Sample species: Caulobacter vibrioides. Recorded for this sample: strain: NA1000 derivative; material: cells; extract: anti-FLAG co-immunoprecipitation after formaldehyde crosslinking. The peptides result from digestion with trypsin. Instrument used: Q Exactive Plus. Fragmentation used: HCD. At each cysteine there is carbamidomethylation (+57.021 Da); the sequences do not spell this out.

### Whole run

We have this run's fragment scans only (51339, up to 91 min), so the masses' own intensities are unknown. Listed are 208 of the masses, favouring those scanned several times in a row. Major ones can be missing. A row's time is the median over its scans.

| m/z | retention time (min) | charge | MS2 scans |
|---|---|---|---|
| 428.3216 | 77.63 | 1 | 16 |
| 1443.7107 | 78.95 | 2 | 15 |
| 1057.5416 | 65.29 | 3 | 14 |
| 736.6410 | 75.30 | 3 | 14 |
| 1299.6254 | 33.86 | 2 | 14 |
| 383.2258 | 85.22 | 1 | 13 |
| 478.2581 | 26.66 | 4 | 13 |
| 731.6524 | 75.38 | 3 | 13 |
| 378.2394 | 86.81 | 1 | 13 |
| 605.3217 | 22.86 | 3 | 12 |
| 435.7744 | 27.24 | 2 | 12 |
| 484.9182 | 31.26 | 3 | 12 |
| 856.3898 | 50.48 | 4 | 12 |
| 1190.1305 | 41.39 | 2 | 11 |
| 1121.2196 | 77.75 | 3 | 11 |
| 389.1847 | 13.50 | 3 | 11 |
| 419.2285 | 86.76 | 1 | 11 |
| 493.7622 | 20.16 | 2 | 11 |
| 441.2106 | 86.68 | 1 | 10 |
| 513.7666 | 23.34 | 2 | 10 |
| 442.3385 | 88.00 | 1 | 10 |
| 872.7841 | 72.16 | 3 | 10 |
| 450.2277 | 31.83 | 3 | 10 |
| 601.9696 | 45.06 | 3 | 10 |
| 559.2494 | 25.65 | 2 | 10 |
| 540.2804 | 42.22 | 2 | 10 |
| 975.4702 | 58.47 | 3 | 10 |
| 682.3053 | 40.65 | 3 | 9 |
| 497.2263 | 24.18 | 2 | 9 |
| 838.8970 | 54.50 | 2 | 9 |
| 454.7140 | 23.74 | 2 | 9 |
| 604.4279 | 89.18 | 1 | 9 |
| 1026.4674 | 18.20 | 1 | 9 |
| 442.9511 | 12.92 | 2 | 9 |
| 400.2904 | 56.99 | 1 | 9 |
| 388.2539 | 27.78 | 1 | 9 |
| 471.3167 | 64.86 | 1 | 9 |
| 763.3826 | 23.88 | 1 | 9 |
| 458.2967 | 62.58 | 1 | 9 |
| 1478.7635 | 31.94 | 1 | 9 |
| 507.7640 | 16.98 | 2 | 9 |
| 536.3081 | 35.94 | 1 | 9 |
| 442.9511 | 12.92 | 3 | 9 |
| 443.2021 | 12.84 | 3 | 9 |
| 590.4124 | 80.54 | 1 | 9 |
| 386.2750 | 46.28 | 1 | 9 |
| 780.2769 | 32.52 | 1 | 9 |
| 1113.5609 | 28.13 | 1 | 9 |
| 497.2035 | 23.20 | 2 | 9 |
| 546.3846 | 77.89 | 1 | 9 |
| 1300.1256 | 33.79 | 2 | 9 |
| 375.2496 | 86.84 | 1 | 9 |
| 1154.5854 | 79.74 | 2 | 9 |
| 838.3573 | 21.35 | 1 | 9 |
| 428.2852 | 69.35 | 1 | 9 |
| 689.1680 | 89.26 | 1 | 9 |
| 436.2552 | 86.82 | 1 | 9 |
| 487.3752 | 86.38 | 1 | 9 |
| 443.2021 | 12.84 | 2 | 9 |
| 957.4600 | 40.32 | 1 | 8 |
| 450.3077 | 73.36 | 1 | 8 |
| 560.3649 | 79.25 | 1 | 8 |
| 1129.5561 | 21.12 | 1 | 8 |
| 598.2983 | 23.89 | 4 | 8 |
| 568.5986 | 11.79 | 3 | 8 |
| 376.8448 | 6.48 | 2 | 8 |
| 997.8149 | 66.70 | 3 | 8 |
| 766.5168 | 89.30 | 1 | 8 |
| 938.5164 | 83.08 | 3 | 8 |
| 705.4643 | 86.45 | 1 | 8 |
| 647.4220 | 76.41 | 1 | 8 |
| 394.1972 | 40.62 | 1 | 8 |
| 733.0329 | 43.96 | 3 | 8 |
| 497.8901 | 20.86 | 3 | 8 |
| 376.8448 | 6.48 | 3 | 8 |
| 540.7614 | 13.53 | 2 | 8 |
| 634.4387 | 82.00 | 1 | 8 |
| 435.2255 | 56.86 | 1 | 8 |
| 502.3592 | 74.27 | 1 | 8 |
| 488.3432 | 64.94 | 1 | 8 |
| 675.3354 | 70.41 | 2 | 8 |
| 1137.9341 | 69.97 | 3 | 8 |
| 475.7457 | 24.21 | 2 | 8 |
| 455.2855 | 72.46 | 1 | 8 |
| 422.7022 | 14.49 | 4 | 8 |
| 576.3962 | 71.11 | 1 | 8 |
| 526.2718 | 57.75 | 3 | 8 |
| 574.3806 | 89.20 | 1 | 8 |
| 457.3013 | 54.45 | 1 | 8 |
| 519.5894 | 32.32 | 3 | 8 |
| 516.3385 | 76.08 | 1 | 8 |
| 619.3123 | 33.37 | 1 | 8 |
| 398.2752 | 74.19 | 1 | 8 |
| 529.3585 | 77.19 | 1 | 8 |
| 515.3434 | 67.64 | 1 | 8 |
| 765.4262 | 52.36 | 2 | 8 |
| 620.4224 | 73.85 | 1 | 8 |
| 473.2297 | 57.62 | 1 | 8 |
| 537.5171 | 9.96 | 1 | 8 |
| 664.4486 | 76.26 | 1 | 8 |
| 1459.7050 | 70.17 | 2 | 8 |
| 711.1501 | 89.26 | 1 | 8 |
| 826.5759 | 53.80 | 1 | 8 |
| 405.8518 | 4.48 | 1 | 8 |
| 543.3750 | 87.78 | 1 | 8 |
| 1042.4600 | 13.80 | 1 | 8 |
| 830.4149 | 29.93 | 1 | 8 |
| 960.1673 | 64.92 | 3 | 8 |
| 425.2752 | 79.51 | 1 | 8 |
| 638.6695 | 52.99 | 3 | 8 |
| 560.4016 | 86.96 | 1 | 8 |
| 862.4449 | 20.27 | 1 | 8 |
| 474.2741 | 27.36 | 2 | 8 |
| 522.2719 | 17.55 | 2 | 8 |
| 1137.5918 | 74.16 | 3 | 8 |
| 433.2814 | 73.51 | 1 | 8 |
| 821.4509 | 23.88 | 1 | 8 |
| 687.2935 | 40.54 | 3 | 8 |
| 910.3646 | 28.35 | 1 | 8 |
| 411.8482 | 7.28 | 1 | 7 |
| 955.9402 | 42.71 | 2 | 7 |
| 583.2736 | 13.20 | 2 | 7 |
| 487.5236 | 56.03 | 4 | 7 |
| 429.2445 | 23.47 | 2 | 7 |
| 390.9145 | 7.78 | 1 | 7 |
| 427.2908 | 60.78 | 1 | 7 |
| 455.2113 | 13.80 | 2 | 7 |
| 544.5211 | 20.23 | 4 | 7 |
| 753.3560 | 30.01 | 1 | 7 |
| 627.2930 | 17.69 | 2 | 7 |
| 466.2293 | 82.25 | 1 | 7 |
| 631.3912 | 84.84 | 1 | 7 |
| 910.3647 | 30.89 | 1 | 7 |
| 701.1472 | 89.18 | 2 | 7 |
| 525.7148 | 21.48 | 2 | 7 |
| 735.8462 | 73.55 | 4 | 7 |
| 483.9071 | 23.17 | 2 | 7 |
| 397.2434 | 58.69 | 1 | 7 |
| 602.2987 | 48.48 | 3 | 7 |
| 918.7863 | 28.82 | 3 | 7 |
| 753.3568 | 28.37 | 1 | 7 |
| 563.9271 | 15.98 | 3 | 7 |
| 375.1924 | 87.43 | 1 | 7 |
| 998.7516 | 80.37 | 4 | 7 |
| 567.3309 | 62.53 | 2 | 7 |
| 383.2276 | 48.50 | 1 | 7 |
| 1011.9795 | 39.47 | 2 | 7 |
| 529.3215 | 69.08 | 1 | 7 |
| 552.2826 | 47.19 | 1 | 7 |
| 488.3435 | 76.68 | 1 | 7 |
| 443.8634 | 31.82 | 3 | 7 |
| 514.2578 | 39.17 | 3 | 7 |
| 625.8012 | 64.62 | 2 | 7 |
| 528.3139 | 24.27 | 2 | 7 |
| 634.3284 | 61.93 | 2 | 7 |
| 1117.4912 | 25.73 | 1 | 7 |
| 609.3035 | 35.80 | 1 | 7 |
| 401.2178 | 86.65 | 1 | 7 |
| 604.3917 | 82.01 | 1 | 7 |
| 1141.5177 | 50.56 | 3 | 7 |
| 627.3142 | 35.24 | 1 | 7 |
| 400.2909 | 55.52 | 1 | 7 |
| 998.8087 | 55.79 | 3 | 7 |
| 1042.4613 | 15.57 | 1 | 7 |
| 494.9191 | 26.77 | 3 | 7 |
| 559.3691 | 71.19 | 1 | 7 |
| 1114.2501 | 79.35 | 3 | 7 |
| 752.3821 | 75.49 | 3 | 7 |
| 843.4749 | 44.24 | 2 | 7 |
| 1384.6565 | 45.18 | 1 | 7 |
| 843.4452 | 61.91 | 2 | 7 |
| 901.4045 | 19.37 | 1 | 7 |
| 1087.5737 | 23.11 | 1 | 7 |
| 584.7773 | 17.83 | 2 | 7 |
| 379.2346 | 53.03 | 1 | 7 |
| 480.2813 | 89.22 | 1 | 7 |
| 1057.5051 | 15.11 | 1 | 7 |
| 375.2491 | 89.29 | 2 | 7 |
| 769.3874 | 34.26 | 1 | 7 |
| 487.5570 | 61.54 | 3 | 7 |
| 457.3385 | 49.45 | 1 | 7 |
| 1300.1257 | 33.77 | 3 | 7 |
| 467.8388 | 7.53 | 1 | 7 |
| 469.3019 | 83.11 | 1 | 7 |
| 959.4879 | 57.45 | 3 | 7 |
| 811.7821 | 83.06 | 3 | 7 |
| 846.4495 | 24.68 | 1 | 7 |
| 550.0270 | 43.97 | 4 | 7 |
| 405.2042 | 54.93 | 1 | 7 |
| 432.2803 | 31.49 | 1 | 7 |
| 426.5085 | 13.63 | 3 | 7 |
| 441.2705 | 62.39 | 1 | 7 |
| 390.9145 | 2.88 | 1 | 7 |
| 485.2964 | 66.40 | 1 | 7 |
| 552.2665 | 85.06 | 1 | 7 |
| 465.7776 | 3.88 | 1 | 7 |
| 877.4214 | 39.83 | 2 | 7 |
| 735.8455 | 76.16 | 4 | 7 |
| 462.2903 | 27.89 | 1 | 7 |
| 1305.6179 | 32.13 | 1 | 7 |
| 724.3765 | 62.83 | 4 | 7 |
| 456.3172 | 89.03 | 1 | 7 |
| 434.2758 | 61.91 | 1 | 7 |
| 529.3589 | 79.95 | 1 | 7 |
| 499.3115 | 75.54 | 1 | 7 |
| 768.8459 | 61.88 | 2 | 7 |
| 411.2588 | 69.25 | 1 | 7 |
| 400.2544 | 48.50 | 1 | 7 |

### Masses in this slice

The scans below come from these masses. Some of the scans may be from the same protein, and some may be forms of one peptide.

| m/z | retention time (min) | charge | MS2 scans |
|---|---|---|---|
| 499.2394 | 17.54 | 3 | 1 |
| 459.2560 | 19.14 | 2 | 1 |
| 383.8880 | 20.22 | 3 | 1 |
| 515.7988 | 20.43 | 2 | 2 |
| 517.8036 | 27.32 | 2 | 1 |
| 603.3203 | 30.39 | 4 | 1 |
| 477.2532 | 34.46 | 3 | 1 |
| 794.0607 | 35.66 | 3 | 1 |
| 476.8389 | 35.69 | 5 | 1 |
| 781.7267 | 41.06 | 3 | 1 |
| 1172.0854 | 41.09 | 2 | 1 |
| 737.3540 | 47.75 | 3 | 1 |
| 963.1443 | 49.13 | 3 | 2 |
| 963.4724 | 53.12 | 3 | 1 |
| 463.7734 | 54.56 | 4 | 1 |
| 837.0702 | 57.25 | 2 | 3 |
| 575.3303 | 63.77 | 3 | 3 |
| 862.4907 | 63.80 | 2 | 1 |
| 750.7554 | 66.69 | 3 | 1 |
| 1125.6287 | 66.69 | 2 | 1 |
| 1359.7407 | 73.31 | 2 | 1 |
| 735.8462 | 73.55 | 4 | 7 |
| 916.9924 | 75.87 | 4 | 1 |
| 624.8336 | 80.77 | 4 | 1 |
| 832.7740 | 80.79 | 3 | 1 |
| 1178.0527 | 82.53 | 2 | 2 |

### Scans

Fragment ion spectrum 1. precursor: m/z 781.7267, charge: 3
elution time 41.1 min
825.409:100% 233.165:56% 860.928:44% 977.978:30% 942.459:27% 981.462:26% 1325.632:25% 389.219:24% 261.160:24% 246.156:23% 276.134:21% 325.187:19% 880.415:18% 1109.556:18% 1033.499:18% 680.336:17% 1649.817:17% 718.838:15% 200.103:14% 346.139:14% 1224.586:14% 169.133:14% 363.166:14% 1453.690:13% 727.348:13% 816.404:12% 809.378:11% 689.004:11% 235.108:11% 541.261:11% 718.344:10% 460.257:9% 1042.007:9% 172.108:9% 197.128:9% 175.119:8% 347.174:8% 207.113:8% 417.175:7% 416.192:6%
Best hit: LFQAYAPVQTDKTAESFAEAR (0.99)
From: M16 family peptidase (CCNA_02661, A0A0H3CB39)
Ions assigned:
y15++: 825.409
a2: 233.165
y16++: 860.928
y18++: 977.978
y17++: 942.459
y9: 981.462
y12: 1325.632
b3: 389.219
b2: 261.160
y2: 246.156
int(FQ): 276.134
int(PVQ): 325.187
y8: 880.415
y10: 1109.556
y19-NH3++: 1033.499
y6: 680.336
y15: 1649.817
y13-NH3++: 718.838
int(QA): 200.103
y11: 1224.586
int(PV-CO): 169.133
int(QAY): 363.166
y13: 1453.690
y13++: 727.348
y15-H2O++: 816.404
y7: 809.378
int(AY): 235.108
int(PVQTD): 541.261
y13-H2O++: 718.344
b4: 460.257
y19++: 1042.007
int(QA-CO): 172.108
int(PV): 197.128
y1: 175.119
int(FQA): 347.174
int(AY-CO): 207.113

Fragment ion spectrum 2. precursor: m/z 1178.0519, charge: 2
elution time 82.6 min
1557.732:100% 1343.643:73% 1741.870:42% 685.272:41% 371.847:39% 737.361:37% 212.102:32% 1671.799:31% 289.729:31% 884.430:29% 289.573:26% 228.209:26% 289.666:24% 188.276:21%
Best hit: NPSDEAAIDVMNTLFGGDFVSR (0.90)
From: M16 family peptidase (CCNA_02661, A0A0H3CB39)
Ions assigned:
y14: 1557.732
y12: 1343.643
y16: 1741.870
b7: 685.272
y7: 737.361
b2: 212.102
y8: 884.430

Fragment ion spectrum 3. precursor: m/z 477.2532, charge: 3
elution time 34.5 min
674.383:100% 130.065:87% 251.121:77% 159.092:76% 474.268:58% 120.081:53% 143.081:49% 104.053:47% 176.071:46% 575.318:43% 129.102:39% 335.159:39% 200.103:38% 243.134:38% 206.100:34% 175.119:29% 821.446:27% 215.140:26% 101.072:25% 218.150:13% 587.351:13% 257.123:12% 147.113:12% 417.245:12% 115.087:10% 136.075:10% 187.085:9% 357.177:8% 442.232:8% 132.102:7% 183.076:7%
Best hit: LEAQLGGWTGAQAK (0.99)
From: M16 family peptidase (CCNA_02661, A0A0H3CB39)
Ions assigned:
imm W: 159.092
y5: 474.268
y6: 575.318
y1-H2O: 129.102
b2: 243.134
a2: 215.140
imm Q: 101.072
y2: 218.150
int(GAQ): 257.123
y1: 147.113
y4: 417.245
b4: 442.232

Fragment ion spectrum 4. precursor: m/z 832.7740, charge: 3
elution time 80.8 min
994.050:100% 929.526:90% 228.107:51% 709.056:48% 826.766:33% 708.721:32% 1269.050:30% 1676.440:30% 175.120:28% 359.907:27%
Best hit: DGSLHETTALSLATQVLEALRDR (0.60); something unlisted (0.40)
From: 3-ketoacyl-CoA thiolase (CCNA_00075, A0A0H3C565), if the peptide is right
Ions assigned:
y18++: 994.050
y17++: 929.526
precursor-H2O+++: 826.766
y1: 175.120

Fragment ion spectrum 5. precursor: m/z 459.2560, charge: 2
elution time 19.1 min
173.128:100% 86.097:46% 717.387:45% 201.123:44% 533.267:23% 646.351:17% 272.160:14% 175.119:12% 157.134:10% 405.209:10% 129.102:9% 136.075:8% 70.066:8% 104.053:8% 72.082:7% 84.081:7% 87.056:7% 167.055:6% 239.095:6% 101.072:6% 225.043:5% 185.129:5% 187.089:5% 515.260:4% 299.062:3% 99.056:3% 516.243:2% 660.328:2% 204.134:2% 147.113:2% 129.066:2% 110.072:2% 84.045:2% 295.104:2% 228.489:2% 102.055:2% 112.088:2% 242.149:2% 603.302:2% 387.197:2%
Best hit: SLALQTER (0.99)
From: Type I secretion protein CdzB, adaptor (cdzB, A0A0H3C5E3)
Ions assigned:
a2: 173.128
imm L/I: 86.097
y6: 717.387
b2: 201.123
y4: 533.267
y5: 646.351
b3: 272.160
y1: 175.119
int(LA-CO): 157.134
y3: 405.209
imm Q: 101.072
int(LA): 185.129
y4-H2O: 515.260
y4-NH3: 516.243
imm E-H2O: 84.045
imm E: 102.055
imm R-NH3: 112.088
int(LQ): 242.149
y3-H2O: 387.197

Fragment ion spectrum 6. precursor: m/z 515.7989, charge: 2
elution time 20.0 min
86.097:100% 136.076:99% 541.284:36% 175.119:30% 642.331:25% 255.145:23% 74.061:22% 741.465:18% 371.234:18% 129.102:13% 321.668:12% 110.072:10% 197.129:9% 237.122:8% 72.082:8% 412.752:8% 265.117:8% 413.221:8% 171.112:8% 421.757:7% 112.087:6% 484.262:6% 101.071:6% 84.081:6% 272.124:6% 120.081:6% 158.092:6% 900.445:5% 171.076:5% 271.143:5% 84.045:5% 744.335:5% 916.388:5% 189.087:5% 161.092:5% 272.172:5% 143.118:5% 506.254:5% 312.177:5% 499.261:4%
Best hit: TSTPLDKIR (0.90)
From: Elongation factor 4 (lepA, B8H2Z7)
Ions assigned:
imm L/I: 86.097
y1: 175.119
a1: 74.061
y6: 741.465
y6++: 371.234
y7-H2O++: 412.752
y7++: 421.757
imm R-NH3: 112.087
imm K-NH3: 84.081
b3-H2O: 272.124
y1-NH3: 158.092
b2-H2O: 171.076
b2: 189.087
a2: 161.092

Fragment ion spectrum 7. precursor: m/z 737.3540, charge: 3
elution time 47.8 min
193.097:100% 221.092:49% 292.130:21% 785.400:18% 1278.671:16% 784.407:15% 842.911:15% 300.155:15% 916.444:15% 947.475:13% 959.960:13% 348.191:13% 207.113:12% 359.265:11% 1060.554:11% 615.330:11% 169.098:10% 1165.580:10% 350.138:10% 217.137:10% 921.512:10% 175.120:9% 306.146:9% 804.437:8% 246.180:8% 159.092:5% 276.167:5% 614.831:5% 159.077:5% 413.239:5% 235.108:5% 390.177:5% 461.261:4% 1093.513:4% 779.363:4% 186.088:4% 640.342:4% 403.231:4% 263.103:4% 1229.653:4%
Best hit: GYASFDYQLEDYRAGDLVK (0.99)
From: Elongation factor 4 (lepA, B8H2Z7)
Ions assigned:
a2: 193.097
b2: 221.092
b3: 292.130
y13++: 785.400
y11: 1278.671
y14++: 842.911
y15++: 916.444
y16++: 959.960
int(YA-CO): 207.113
y3: 359.265
y10: 1165.580
y8: 921.512
int(ASF): 306.146
y2: 246.180
int(AS): 159.077
int(YA): 235.108
y8++: 461.261
int(FD): 263.103

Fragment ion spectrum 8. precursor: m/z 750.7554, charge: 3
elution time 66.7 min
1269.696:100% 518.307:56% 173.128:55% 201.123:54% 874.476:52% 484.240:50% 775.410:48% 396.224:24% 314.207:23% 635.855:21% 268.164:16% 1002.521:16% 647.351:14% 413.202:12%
Best hit: TVLAPSEVAIPGLQVQEPVFR (0.90)
From: Type I secretion protein CdzB, adaptor (cdzB, A0A0H3C5E3)
Ions assigned:
y11: 1269.696
y4: 518.307
a2: 173.128
b2: 201.123
y7: 874.476
int(PSEVA): 484.240
y6: 775.410
int(PGLQ): 396.224
b3: 314.207
int(IPG): 268.164
y5: 647.351
int(PSEV): 413.202

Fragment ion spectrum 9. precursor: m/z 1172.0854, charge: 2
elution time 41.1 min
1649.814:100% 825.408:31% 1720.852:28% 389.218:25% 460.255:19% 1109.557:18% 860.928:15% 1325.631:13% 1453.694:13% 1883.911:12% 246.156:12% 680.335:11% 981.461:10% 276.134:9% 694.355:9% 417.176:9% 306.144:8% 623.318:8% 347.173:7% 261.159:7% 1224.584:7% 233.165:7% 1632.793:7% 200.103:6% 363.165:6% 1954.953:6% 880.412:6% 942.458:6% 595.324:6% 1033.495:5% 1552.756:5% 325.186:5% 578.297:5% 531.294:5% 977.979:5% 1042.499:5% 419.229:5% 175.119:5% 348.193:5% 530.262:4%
The same neutral mass as scan 1, at another charge and at about the same time. Recurring here: scan 1's y11, y12, y13, y15, y15++, y16++, y17++ and y18++.
Best hit: LFQAYAPVQTDKTAESFAEAR (0.99)
From: M16 family peptidase (CCNA_02661, A0A0H3CB39)
Ions assigned:
y15: 1649.814
y15++: 825.408
y16: 1720.852
b3: 389.218
b4: 460.255
y10: 1109.557
y16++: 860.928
y12: 1325.631
y13: 1453.694
y17: 1883.911
y2: 246.156
y6: 680.335
y9: 981.461
int(FQ): 276.134
b6: 694.355
int(AYA): 306.144
b5: 623.318
int(FQA): 347.173
b2: 261.159
y11: 1224.584
a2: 233.165
y15-NH3: 1632.793
int(QA): 200.103
int(QAY): 363.165
y18: 1954.953
y8: 880.412
y17++: 942.458
a5: 595.324
y19-NH3++: 1033.495
y14: 1552.756
int(PVQ): 325.186
y18++: 977.979
y1: 175.119

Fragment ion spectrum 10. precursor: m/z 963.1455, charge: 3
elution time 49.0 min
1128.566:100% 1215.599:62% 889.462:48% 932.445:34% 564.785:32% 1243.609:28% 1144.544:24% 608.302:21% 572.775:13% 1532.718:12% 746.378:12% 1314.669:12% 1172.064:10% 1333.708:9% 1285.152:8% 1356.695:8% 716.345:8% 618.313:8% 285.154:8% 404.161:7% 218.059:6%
Best hit: NGLDTSKVDDVVLGCVSPVGEQGSDIAR (0.90)
From: 3-ketoacyl-CoA thiolase (CCNA_00075, A0A0H3C565)
Ions assigned:
y11: 1128.566
y12: 1215.599
y9: 932.445
y11++: 564.785
b12: 1243.609
b11: 1144.544
y12++: 608.302
b11++: 572.775
y7: 746.378
y13: 1314.669
b13: 1356.695
b7: 716.345
y6: 618.313
b3: 285.154
int(GCVS): 404.161
int(GC): 218.059

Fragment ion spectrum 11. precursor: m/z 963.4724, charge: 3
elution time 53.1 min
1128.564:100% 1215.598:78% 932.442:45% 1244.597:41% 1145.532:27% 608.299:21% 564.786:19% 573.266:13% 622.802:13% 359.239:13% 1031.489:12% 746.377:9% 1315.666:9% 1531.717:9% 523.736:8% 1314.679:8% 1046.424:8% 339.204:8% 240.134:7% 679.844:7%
Against scan 10, this peptide measures about 0.98 Da heavier. The peaks in common include that scan's y7, y9, y11, y11++, y12 and y12++. Moved by the same mass, divided by the ion's charge: scan 10's b11 to 1145.532, b11++ to 573.266, b12 to 1244.597.
Best hit: N(+0.98)GLDTSKVDDVVLGCVSPVGEQGSDIAR (0.60); something unlisted (0.40)
From: 3-ketoacyl-CoA thiolase (CCNA_00075, A0A0H3C565), if the peptide is right
Ions assigned:
y11: 1128.564
y12: 1215.598
y9: 932.442
b12: 1244.597
b11: 1145.532
y12++: 608.299
y11++: 564.786
b11++: 573.266
b12++: 622.802
y3: 359.239
y7: 746.377
y15: 1531.717
b10++: 523.736

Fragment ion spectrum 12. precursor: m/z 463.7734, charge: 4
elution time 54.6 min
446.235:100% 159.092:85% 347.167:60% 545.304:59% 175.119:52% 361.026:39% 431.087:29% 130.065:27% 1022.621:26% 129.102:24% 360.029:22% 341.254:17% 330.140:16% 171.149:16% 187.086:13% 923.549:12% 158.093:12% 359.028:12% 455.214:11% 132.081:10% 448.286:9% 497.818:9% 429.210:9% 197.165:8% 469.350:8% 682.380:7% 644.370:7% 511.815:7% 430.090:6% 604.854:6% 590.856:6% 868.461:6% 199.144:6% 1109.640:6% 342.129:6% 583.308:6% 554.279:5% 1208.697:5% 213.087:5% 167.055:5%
Best hit: KVIKPDELVWVVVGDR (0.99)
From: M16 family peptidase (CCNA_02661, A0A0H3CB39)
Ions assigned:
y4: 446.235
imm W: 159.092
y3: 347.167
y5: 545.304
y1: 175.119
b9: 1022.621
b3: 341.254
y3-NH3: 330.140
int(VV-CO): 171.149
b8: 923.549
y1-NH3: 158.093
int(PDEL): 455.214
y4-NH3: 429.210
b4: 469.350
y6: 644.370
b9++: 511.815
b10++: 604.854
int(VV): 199.144
int(PDE): 342.129
int(PDELV): 554.279
b10: 1208.697
int(PD): 213.087

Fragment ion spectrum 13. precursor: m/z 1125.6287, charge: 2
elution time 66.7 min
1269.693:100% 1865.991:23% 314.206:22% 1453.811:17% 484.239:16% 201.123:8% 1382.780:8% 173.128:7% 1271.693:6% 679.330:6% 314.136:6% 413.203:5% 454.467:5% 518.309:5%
Same neutral mass as scan 8, at another charge and at about the same time. The peaks in common include scan 8's b2, b3, y4 and y11.
Best hit: TVLAPSEVAIPGLQVQEPVFR (0.90)
From: Type I secretion protein CdzB, adaptor (cdzB, A0A0H3C5E3)
Ions assigned:
y11: 1269.693
y17: 1865.991
b3: 314.206
y13: 1453.811
int(PSEVA): 484.239
b2: 201.123
y12: 1382.780
a2: 173.128
int(PSE): 314.136
int(PSEV): 413.203
y4: 518.309

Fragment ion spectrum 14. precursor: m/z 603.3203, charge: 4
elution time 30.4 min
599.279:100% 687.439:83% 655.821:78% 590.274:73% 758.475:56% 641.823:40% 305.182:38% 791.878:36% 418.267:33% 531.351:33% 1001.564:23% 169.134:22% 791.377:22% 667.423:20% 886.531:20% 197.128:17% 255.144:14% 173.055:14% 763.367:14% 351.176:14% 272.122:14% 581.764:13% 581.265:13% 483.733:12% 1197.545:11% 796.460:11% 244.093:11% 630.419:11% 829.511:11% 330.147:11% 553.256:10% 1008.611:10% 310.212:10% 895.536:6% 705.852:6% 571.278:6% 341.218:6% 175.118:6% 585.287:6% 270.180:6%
Best hit: VNHVHHAGNSSGIVDGAAGVLIGTK (0.99)
From: 3-ketoacyl-CoA thiolase (CCNA_00075, A0A0H3C565)
Ions assigned:
b12++: 599.279
y7: 687.439
b13++: 655.821
b12-H2O++: 590.274
y8: 758.475
y3: 305.182
b16++ M+1: 791.878
y4: 418.267
y5: 531.351
y11: 1001.564
b16++: 791.377
y10: 886.531
int(DG): 173.055
b3: 351.176
int(VDG): 272.122
b9++: 483.733
b12: 1197.545
int(DGA): 244.093
y6: 630.419
y9: 829.511
int(AGVL): 341.218
int(GIV): 270.180

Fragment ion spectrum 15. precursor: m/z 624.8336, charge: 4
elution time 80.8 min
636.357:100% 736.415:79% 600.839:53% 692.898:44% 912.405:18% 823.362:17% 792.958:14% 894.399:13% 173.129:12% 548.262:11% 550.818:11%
Best hit: DGSLHETTALSLATQVLEALRDR (0.60); something unlisted (0.40)
From: 3-ketoacyl-CoA thiolase (CCNA_00075, A0A0H3C565), if the peptide is right
Ions assigned:
y11++: 636.357
y13++: 736.415
y10++: 600.839
y12++: 692.898
b9: 912.405
b8-H2O: 823.362
y14++: 792.958
b9-H2O: 894.399

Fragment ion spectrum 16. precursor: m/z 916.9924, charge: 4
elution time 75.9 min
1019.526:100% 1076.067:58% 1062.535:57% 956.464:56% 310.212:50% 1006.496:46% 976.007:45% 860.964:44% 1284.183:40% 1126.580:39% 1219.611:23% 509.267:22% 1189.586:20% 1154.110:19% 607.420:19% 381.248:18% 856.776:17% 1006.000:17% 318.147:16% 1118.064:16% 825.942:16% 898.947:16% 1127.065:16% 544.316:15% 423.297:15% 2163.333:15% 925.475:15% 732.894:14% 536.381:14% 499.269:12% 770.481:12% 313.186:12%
Best hit: ILPVLAYGPSSPYGVLSTEASVGAITRDDLIAYQK (0.90)
From: M16 family peptidase (CCNA_02661, A0A0H3CB39)
Ions assigned:
y19++: 1019.526
y20++: 1076.067
int(LPV): 310.212
y18++: 976.007
y16++: 860.964
y24++: 1284.183
y4: 509.267
y22++: 1154.110
b6: 607.420
int(PVLA): 381.248
int(YGP): 318.147
int(PVLAY): 544.316
b4: 423.297
y17++: 925.475
b5: 536.381
b7: 770.481

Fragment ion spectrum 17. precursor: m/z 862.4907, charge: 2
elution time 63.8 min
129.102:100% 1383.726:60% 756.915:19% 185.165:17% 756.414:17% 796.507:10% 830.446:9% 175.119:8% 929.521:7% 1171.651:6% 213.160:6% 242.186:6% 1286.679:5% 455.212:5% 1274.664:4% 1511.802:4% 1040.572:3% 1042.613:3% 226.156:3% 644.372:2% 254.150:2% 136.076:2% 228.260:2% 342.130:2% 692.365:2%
Relative to scan 12, this peptide measures about 128.10 Da lighter. Shared peaks include that scan's y1 and y6. Moved by the same mass: scan 12's b3 to 213.160 (b2 here).
Best hit: VIKPDELVWVVVGDR (0.99)
From: M16 family peptidase (CCNA_02661, A0A0H3CB39)
Ions assigned:
y12: 1383.726
y13++ M+1: 756.915
a2: 185.165
y13++: 756.414
y7: 830.446
y1: 175.119
y8: 929.521
y10: 1171.651
b2: 213.160
int(IK): 242.186
y11: 1286.679
int(PDEL): 455.212
y9: 1042.613
int(KP): 226.156
y6: 644.372
int(PDE): 342.130
y12++: 692.365

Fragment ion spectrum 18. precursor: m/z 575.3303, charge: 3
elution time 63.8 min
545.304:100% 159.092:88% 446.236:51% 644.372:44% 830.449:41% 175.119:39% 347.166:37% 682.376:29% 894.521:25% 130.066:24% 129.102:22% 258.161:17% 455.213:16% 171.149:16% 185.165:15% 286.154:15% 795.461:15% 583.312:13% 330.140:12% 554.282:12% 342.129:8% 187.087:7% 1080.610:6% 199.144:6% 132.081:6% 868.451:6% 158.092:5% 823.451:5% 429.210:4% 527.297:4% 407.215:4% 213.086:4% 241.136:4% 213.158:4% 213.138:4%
Same neutral mass as scan 17, in a different charge state and at about the same time. The peaks in common include that scan's b2, y1, y6 and y7.
Best hit: VIKPDELVWVVVGDR (0.99)
From: M16 family peptidase (CCNA_02661, A0A0H3CB39)
Ions assigned:
y5: 545.304
imm W: 159.092
y4: 446.236
y6: 644.372
y7: 830.449
y1: 175.119
y3: 347.166
b6: 682.376
b8: 894.521
int(VW-CO): 258.161
int(PDEL): 455.213
int(VV-CO): 171.149
a2: 185.165
int(VW): 286.154
b7: 795.461
y3-NH3: 330.140
int(PDELV): 554.282
int(PDE): 342.129
b9: 1080.610
int(VV): 199.144
y1-NH3: 158.092
y4-NH3: 429.210
y5-H2O: 527.297
y7-NH3++: 407.215
int(PD): 213.086
b2: 213.158

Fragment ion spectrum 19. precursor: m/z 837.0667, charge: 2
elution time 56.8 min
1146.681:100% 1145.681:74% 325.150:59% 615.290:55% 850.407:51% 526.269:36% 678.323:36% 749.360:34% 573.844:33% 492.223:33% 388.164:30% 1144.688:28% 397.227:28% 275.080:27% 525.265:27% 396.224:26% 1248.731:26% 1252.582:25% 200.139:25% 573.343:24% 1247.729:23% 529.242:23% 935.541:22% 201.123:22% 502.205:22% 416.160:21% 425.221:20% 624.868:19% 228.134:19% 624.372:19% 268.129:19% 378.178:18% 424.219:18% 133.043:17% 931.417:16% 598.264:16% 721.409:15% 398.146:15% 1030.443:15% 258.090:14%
Best hit: none found
Seems to contain ions of: NLCNIPCSALLSSDITASVNCAK, 3+, precursor 836.73. Ions: b2 228.134, y3 378.178, b3 388.164, y4 492.223, b4 502.205, b5 615.290, y6 678.323, y7 749.360, y8 850.407, b9 1030.443, y12 1252.582

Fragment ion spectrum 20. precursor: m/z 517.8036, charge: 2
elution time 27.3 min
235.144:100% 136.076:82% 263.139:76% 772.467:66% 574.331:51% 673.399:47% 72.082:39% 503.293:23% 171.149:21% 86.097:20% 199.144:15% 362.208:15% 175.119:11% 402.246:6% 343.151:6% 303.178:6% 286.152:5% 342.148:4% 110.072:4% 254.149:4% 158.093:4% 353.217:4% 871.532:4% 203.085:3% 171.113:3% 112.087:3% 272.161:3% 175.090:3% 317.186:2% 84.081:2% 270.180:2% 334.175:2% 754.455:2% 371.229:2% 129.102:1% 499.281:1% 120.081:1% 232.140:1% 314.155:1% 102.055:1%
Best hit: YVVVATVAGR (0.99)
From: Type I secretion protein CdzB, adaptor (cdzB, A0A0H3C5E3)
Ions assigned:
a2: 235.144
imm Y: 136.076
b2: 263.139
y8: 772.467
y6: 574.331
y7: 673.399
imm V: 72.082
y5: 503.293
int(VV-CO): 171.149
int(VV): 199.144
b3: 362.208
y1: 175.119
y4: 402.246
y3: 303.178
y3-NH3: 286.152
int(VAT-H2O): 254.149
y1-NH3: 158.093
y9: 871.532
int(VA): 171.113
imm R-NH3: 112.087
int(VAT): 272.161
int(VVA): 270.180
y8-H2O: 754.455
int(VVAT): 371.229
y2: 232.140

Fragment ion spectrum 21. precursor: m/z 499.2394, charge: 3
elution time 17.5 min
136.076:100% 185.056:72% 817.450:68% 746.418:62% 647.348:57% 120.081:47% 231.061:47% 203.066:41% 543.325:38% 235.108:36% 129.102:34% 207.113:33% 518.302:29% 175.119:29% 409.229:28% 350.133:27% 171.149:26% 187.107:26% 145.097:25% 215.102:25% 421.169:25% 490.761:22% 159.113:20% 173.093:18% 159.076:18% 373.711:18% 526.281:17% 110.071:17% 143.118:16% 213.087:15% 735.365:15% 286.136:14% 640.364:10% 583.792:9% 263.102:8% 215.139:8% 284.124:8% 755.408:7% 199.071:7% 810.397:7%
Best hit: DDVDAYAVESQKR (0.99)
From: 3-ketoacyl-CoA thiolase (CCNA_00075, A0A0H3C565)
Ions assigned:
imm Y: 136.076
y7: 817.450
y6: 746.418
y5: 647.348
b2: 231.061
a2: 203.066
int(AY): 235.108
int(AY-CO): 207.113
y4: 518.302
y1: 175.119
y7++: 409.229
int(DAY): 350.133
int(DV-CO): 187.107
int(DV): 215.102
int(DAYA): 421.169
y8++: 490.761
y6++: 373.711
y9++: 526.281
y10++: 583.792

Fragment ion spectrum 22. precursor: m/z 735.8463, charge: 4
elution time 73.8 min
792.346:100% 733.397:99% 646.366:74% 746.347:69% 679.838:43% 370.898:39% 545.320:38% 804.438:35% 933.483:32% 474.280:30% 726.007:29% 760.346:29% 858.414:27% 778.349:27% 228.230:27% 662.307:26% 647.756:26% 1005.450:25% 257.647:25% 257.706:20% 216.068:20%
Best hit: no reliable match

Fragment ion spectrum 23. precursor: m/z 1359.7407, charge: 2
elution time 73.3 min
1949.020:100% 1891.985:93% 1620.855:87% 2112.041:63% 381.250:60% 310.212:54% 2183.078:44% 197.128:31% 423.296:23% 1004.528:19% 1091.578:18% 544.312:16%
Best hit: ILPVLAYGPSSPYGVLSTEASVGAITR (0.90)
From: M16 family peptidase (CCNA_02661, A0A0H3CB39)
Ions assigned:
y20: 1949.020
y19: 1891.985
y16: 1620.855
y21: 2112.041
int(PVLA): 381.250
int(LPV): 310.212
y22: 2183.078
int(PV): 197.128
b4: 423.296
y10: 1004.528
y11: 1091.578
int(PVLAY): 544.312

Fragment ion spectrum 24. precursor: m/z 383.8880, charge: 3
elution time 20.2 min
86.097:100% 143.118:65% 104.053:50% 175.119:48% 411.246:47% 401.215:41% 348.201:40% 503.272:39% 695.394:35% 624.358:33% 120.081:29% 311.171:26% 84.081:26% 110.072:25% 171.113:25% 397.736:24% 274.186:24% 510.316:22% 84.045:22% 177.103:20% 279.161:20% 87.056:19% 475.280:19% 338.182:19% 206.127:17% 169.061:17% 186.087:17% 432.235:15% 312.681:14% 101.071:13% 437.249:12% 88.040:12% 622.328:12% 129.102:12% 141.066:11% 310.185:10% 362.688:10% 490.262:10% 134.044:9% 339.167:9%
Best hit: QGGIVANVHVR (0.99)
From: Type I secretion protein CdzB, adaptor (cdzB, A0A0H3C5E3)
Ions assigned:
imm L/I: 86.097
int(GI-CO): 143.118
y1: 175.119
y3: 411.246
y6++: 348.201
y6: 695.394
y5: 624.358
imm H: 110.072
int(GI): 171.113
y7++: 397.736
y2: 274.186
y4: 510.316
imm Q-NH3: 84.045
imm N: 87.056
b4-H2O: 338.182
y3++: 206.127
b2-NH3: 169.061
b2: 186.087
y5++: 312.681
a1: 101.071
b5-H2O: 437.249
b7-H2O: 622.328
b4-NH3: 339.167

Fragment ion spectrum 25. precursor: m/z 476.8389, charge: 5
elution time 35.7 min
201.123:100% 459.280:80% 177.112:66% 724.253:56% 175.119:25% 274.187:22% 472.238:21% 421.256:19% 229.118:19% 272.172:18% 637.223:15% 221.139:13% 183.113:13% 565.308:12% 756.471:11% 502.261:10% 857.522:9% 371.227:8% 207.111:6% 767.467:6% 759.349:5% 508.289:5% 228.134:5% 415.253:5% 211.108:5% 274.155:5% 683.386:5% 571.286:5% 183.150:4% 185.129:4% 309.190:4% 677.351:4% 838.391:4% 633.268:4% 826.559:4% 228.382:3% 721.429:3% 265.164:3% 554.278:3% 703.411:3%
Best hit: LNMNLREDKHWSYGAGSFVR (0.90)
From: M16 family peptidase (CCNA_02661, A0A0H3CB39)
Ions assigned:
y1: 175.119
y2: 274.187
y9++: 472.238
y3: 421.256
y5: 565.308
y4: 508.289
b2: 228.134
b2-NH3: 211.108
y5-H2O++: 274.155

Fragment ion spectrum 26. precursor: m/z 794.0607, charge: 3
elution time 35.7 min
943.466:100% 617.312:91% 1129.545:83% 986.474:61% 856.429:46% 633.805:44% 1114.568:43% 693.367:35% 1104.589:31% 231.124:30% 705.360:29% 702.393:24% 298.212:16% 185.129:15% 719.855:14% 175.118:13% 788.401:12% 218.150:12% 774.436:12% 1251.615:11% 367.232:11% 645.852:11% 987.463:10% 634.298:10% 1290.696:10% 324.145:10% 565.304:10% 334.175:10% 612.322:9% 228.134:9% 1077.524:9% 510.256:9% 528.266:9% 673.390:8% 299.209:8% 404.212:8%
The same neutral mass as scan 25, at another charge and at about the same time. Shared peaks include that scan's b2, y1 and y5.
Best hit: LNMNLREDKHWSYGAGSFVR (0.90)
From: M16 family peptidase (CCNA_02661, A0A0H3CB39)
Ions assigned:
y9: 943.466
b10-H2O++: 617.312
y10: 1129.545
b8: 986.474
y8: 856.429
y11++: 633.805
b9: 1114.568
y7: 693.367
y1: 175.118
b10: 1251.615
int(HW): 324.145
y5: 565.304
int(SFV): 334.175
b2: 228.134

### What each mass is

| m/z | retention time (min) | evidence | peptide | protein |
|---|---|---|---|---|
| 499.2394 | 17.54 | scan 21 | DDVDAYAVESQKR | 3-ketoacyl-CoA thiolase (A0A0H3C565) |
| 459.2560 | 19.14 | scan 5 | SLALQTER | cdzB |
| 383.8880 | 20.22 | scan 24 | QGGIVANVHVR | cdzB |
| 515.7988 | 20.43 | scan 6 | TSTPLDKIR | lepA |
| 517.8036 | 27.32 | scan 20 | YVVVATVAGR | cdzB |
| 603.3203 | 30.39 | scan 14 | VNHVHHAGNSSGIVDGAAGVLIGTK | 3-ketoacyl-CoA thiolase (A0A0H3C565) |
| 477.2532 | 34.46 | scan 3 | LEAQLGGWTGAQAK | M16 family peptidase (A0A0H3CB39) |
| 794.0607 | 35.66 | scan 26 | LNMNLREDKHWSYGAGSFVR | M16 family peptidase (A0A0H3CB39) |
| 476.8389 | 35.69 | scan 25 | LNMNLREDKHWSYGAGSFVR | M16 family peptidase (A0A0H3CB39) |
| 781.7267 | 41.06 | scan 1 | LFQAYAPVQTDKTAESFAEAR | M16 family peptidase (A0A0H3CB39) |
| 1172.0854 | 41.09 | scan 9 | LFQAYAPVQTDKTAESFAEAR | M16 family peptidase (A0A0H3CB39) |
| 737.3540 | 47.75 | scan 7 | GYASFDYQLEDYRAGDLVK | lepA |
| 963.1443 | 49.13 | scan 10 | NGLDTSKVDDVVLGCVSPVGEQGSDIAR | 3-ketoacyl-CoA thiolase (A0A0H3C565) |
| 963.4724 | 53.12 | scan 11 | N(+0.98)GLDTSKVDDVVLGCVSPVGEQGSDIAR (uncertain) | 3-ketoacyl-CoA thiolase (A0A0H3C565), if the peptide is right |
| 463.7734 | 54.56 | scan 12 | KVIKPDELVWVVVGDR | M16 family peptidase (A0A0H3CB39) |
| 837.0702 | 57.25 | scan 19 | no label | - |
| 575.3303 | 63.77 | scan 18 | VIKPDELVWVVVGDR | M16 family peptidase (A0A0H3CB39) |
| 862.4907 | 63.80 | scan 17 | VIKPDELVWVVVGDR | M16 family peptidase (A0A0H3CB39) |
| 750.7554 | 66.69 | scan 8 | TVLAPSEVAIPGLQVQEPVFR | cdzB |
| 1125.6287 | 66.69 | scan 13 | TVLAPSEVAIPGLQVQEPVFR | cdzB |
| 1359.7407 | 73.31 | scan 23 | ILPVLAYGPSSPYGVLSTEASVGAITR | M16 family peptidase (A0A0H3CB39) |
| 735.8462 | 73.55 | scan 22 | no label | - |
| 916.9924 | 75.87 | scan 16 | ILPVLAYGPSSPYGVLSTEASVGAITRDDLIAYQK | M16 family peptidase (A0A0H3CB39) |
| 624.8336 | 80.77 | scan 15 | DGSLHETTALSLATQVLEALRDR (uncertain) | 3-ketoacyl-CoA thiolase (A0A0H3C565), if the peptide is right |
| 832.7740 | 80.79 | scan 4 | DGSLHETTALSLATQVLEALRDR (uncertain) | 3-ketoacyl-CoA thiolase (A0A0H3C565), if the peptide is right |
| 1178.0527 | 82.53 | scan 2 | NPSDEAAIDVMNTLFGGDFVSR | M16 family peptidase (A0A0H3CB39) |

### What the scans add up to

- Scans 1, 2, 3, 9, 12, 16, 17, 18, 23, 25 and 26: 8 peptides of M16 family peptidase (CCNA_02661, A0A0H3CB39). These scans cover residues 642-676, 701-714, 751-792, 799-819 and 895-910 of its 935 residues.
- Scans 5, 8, 13, 20 and 24: 4 peptides of Type I secretion protein CdzB, adaptor (cdzB, A0A0H3C5E3). These scans cover residues 75-85, 160-167, 261-270 and 343-363 of its 413 residues.
- Scans 6 and 7: 2 peptides of Elongation factor 4 (lepA, B8H2Z7). These scans cover residues 2-10 and 469-487 of its 602 residues.
- Scans 10, 14 and 21: 3 peptides of 3-ketoacyl-CoA thiolase (CCNA_00075, A0A0H3C565). These scans cover residues 43-70, 164-176 and 246-270 of its 401 residues. Scans 4, 11 and 15 may belong here too.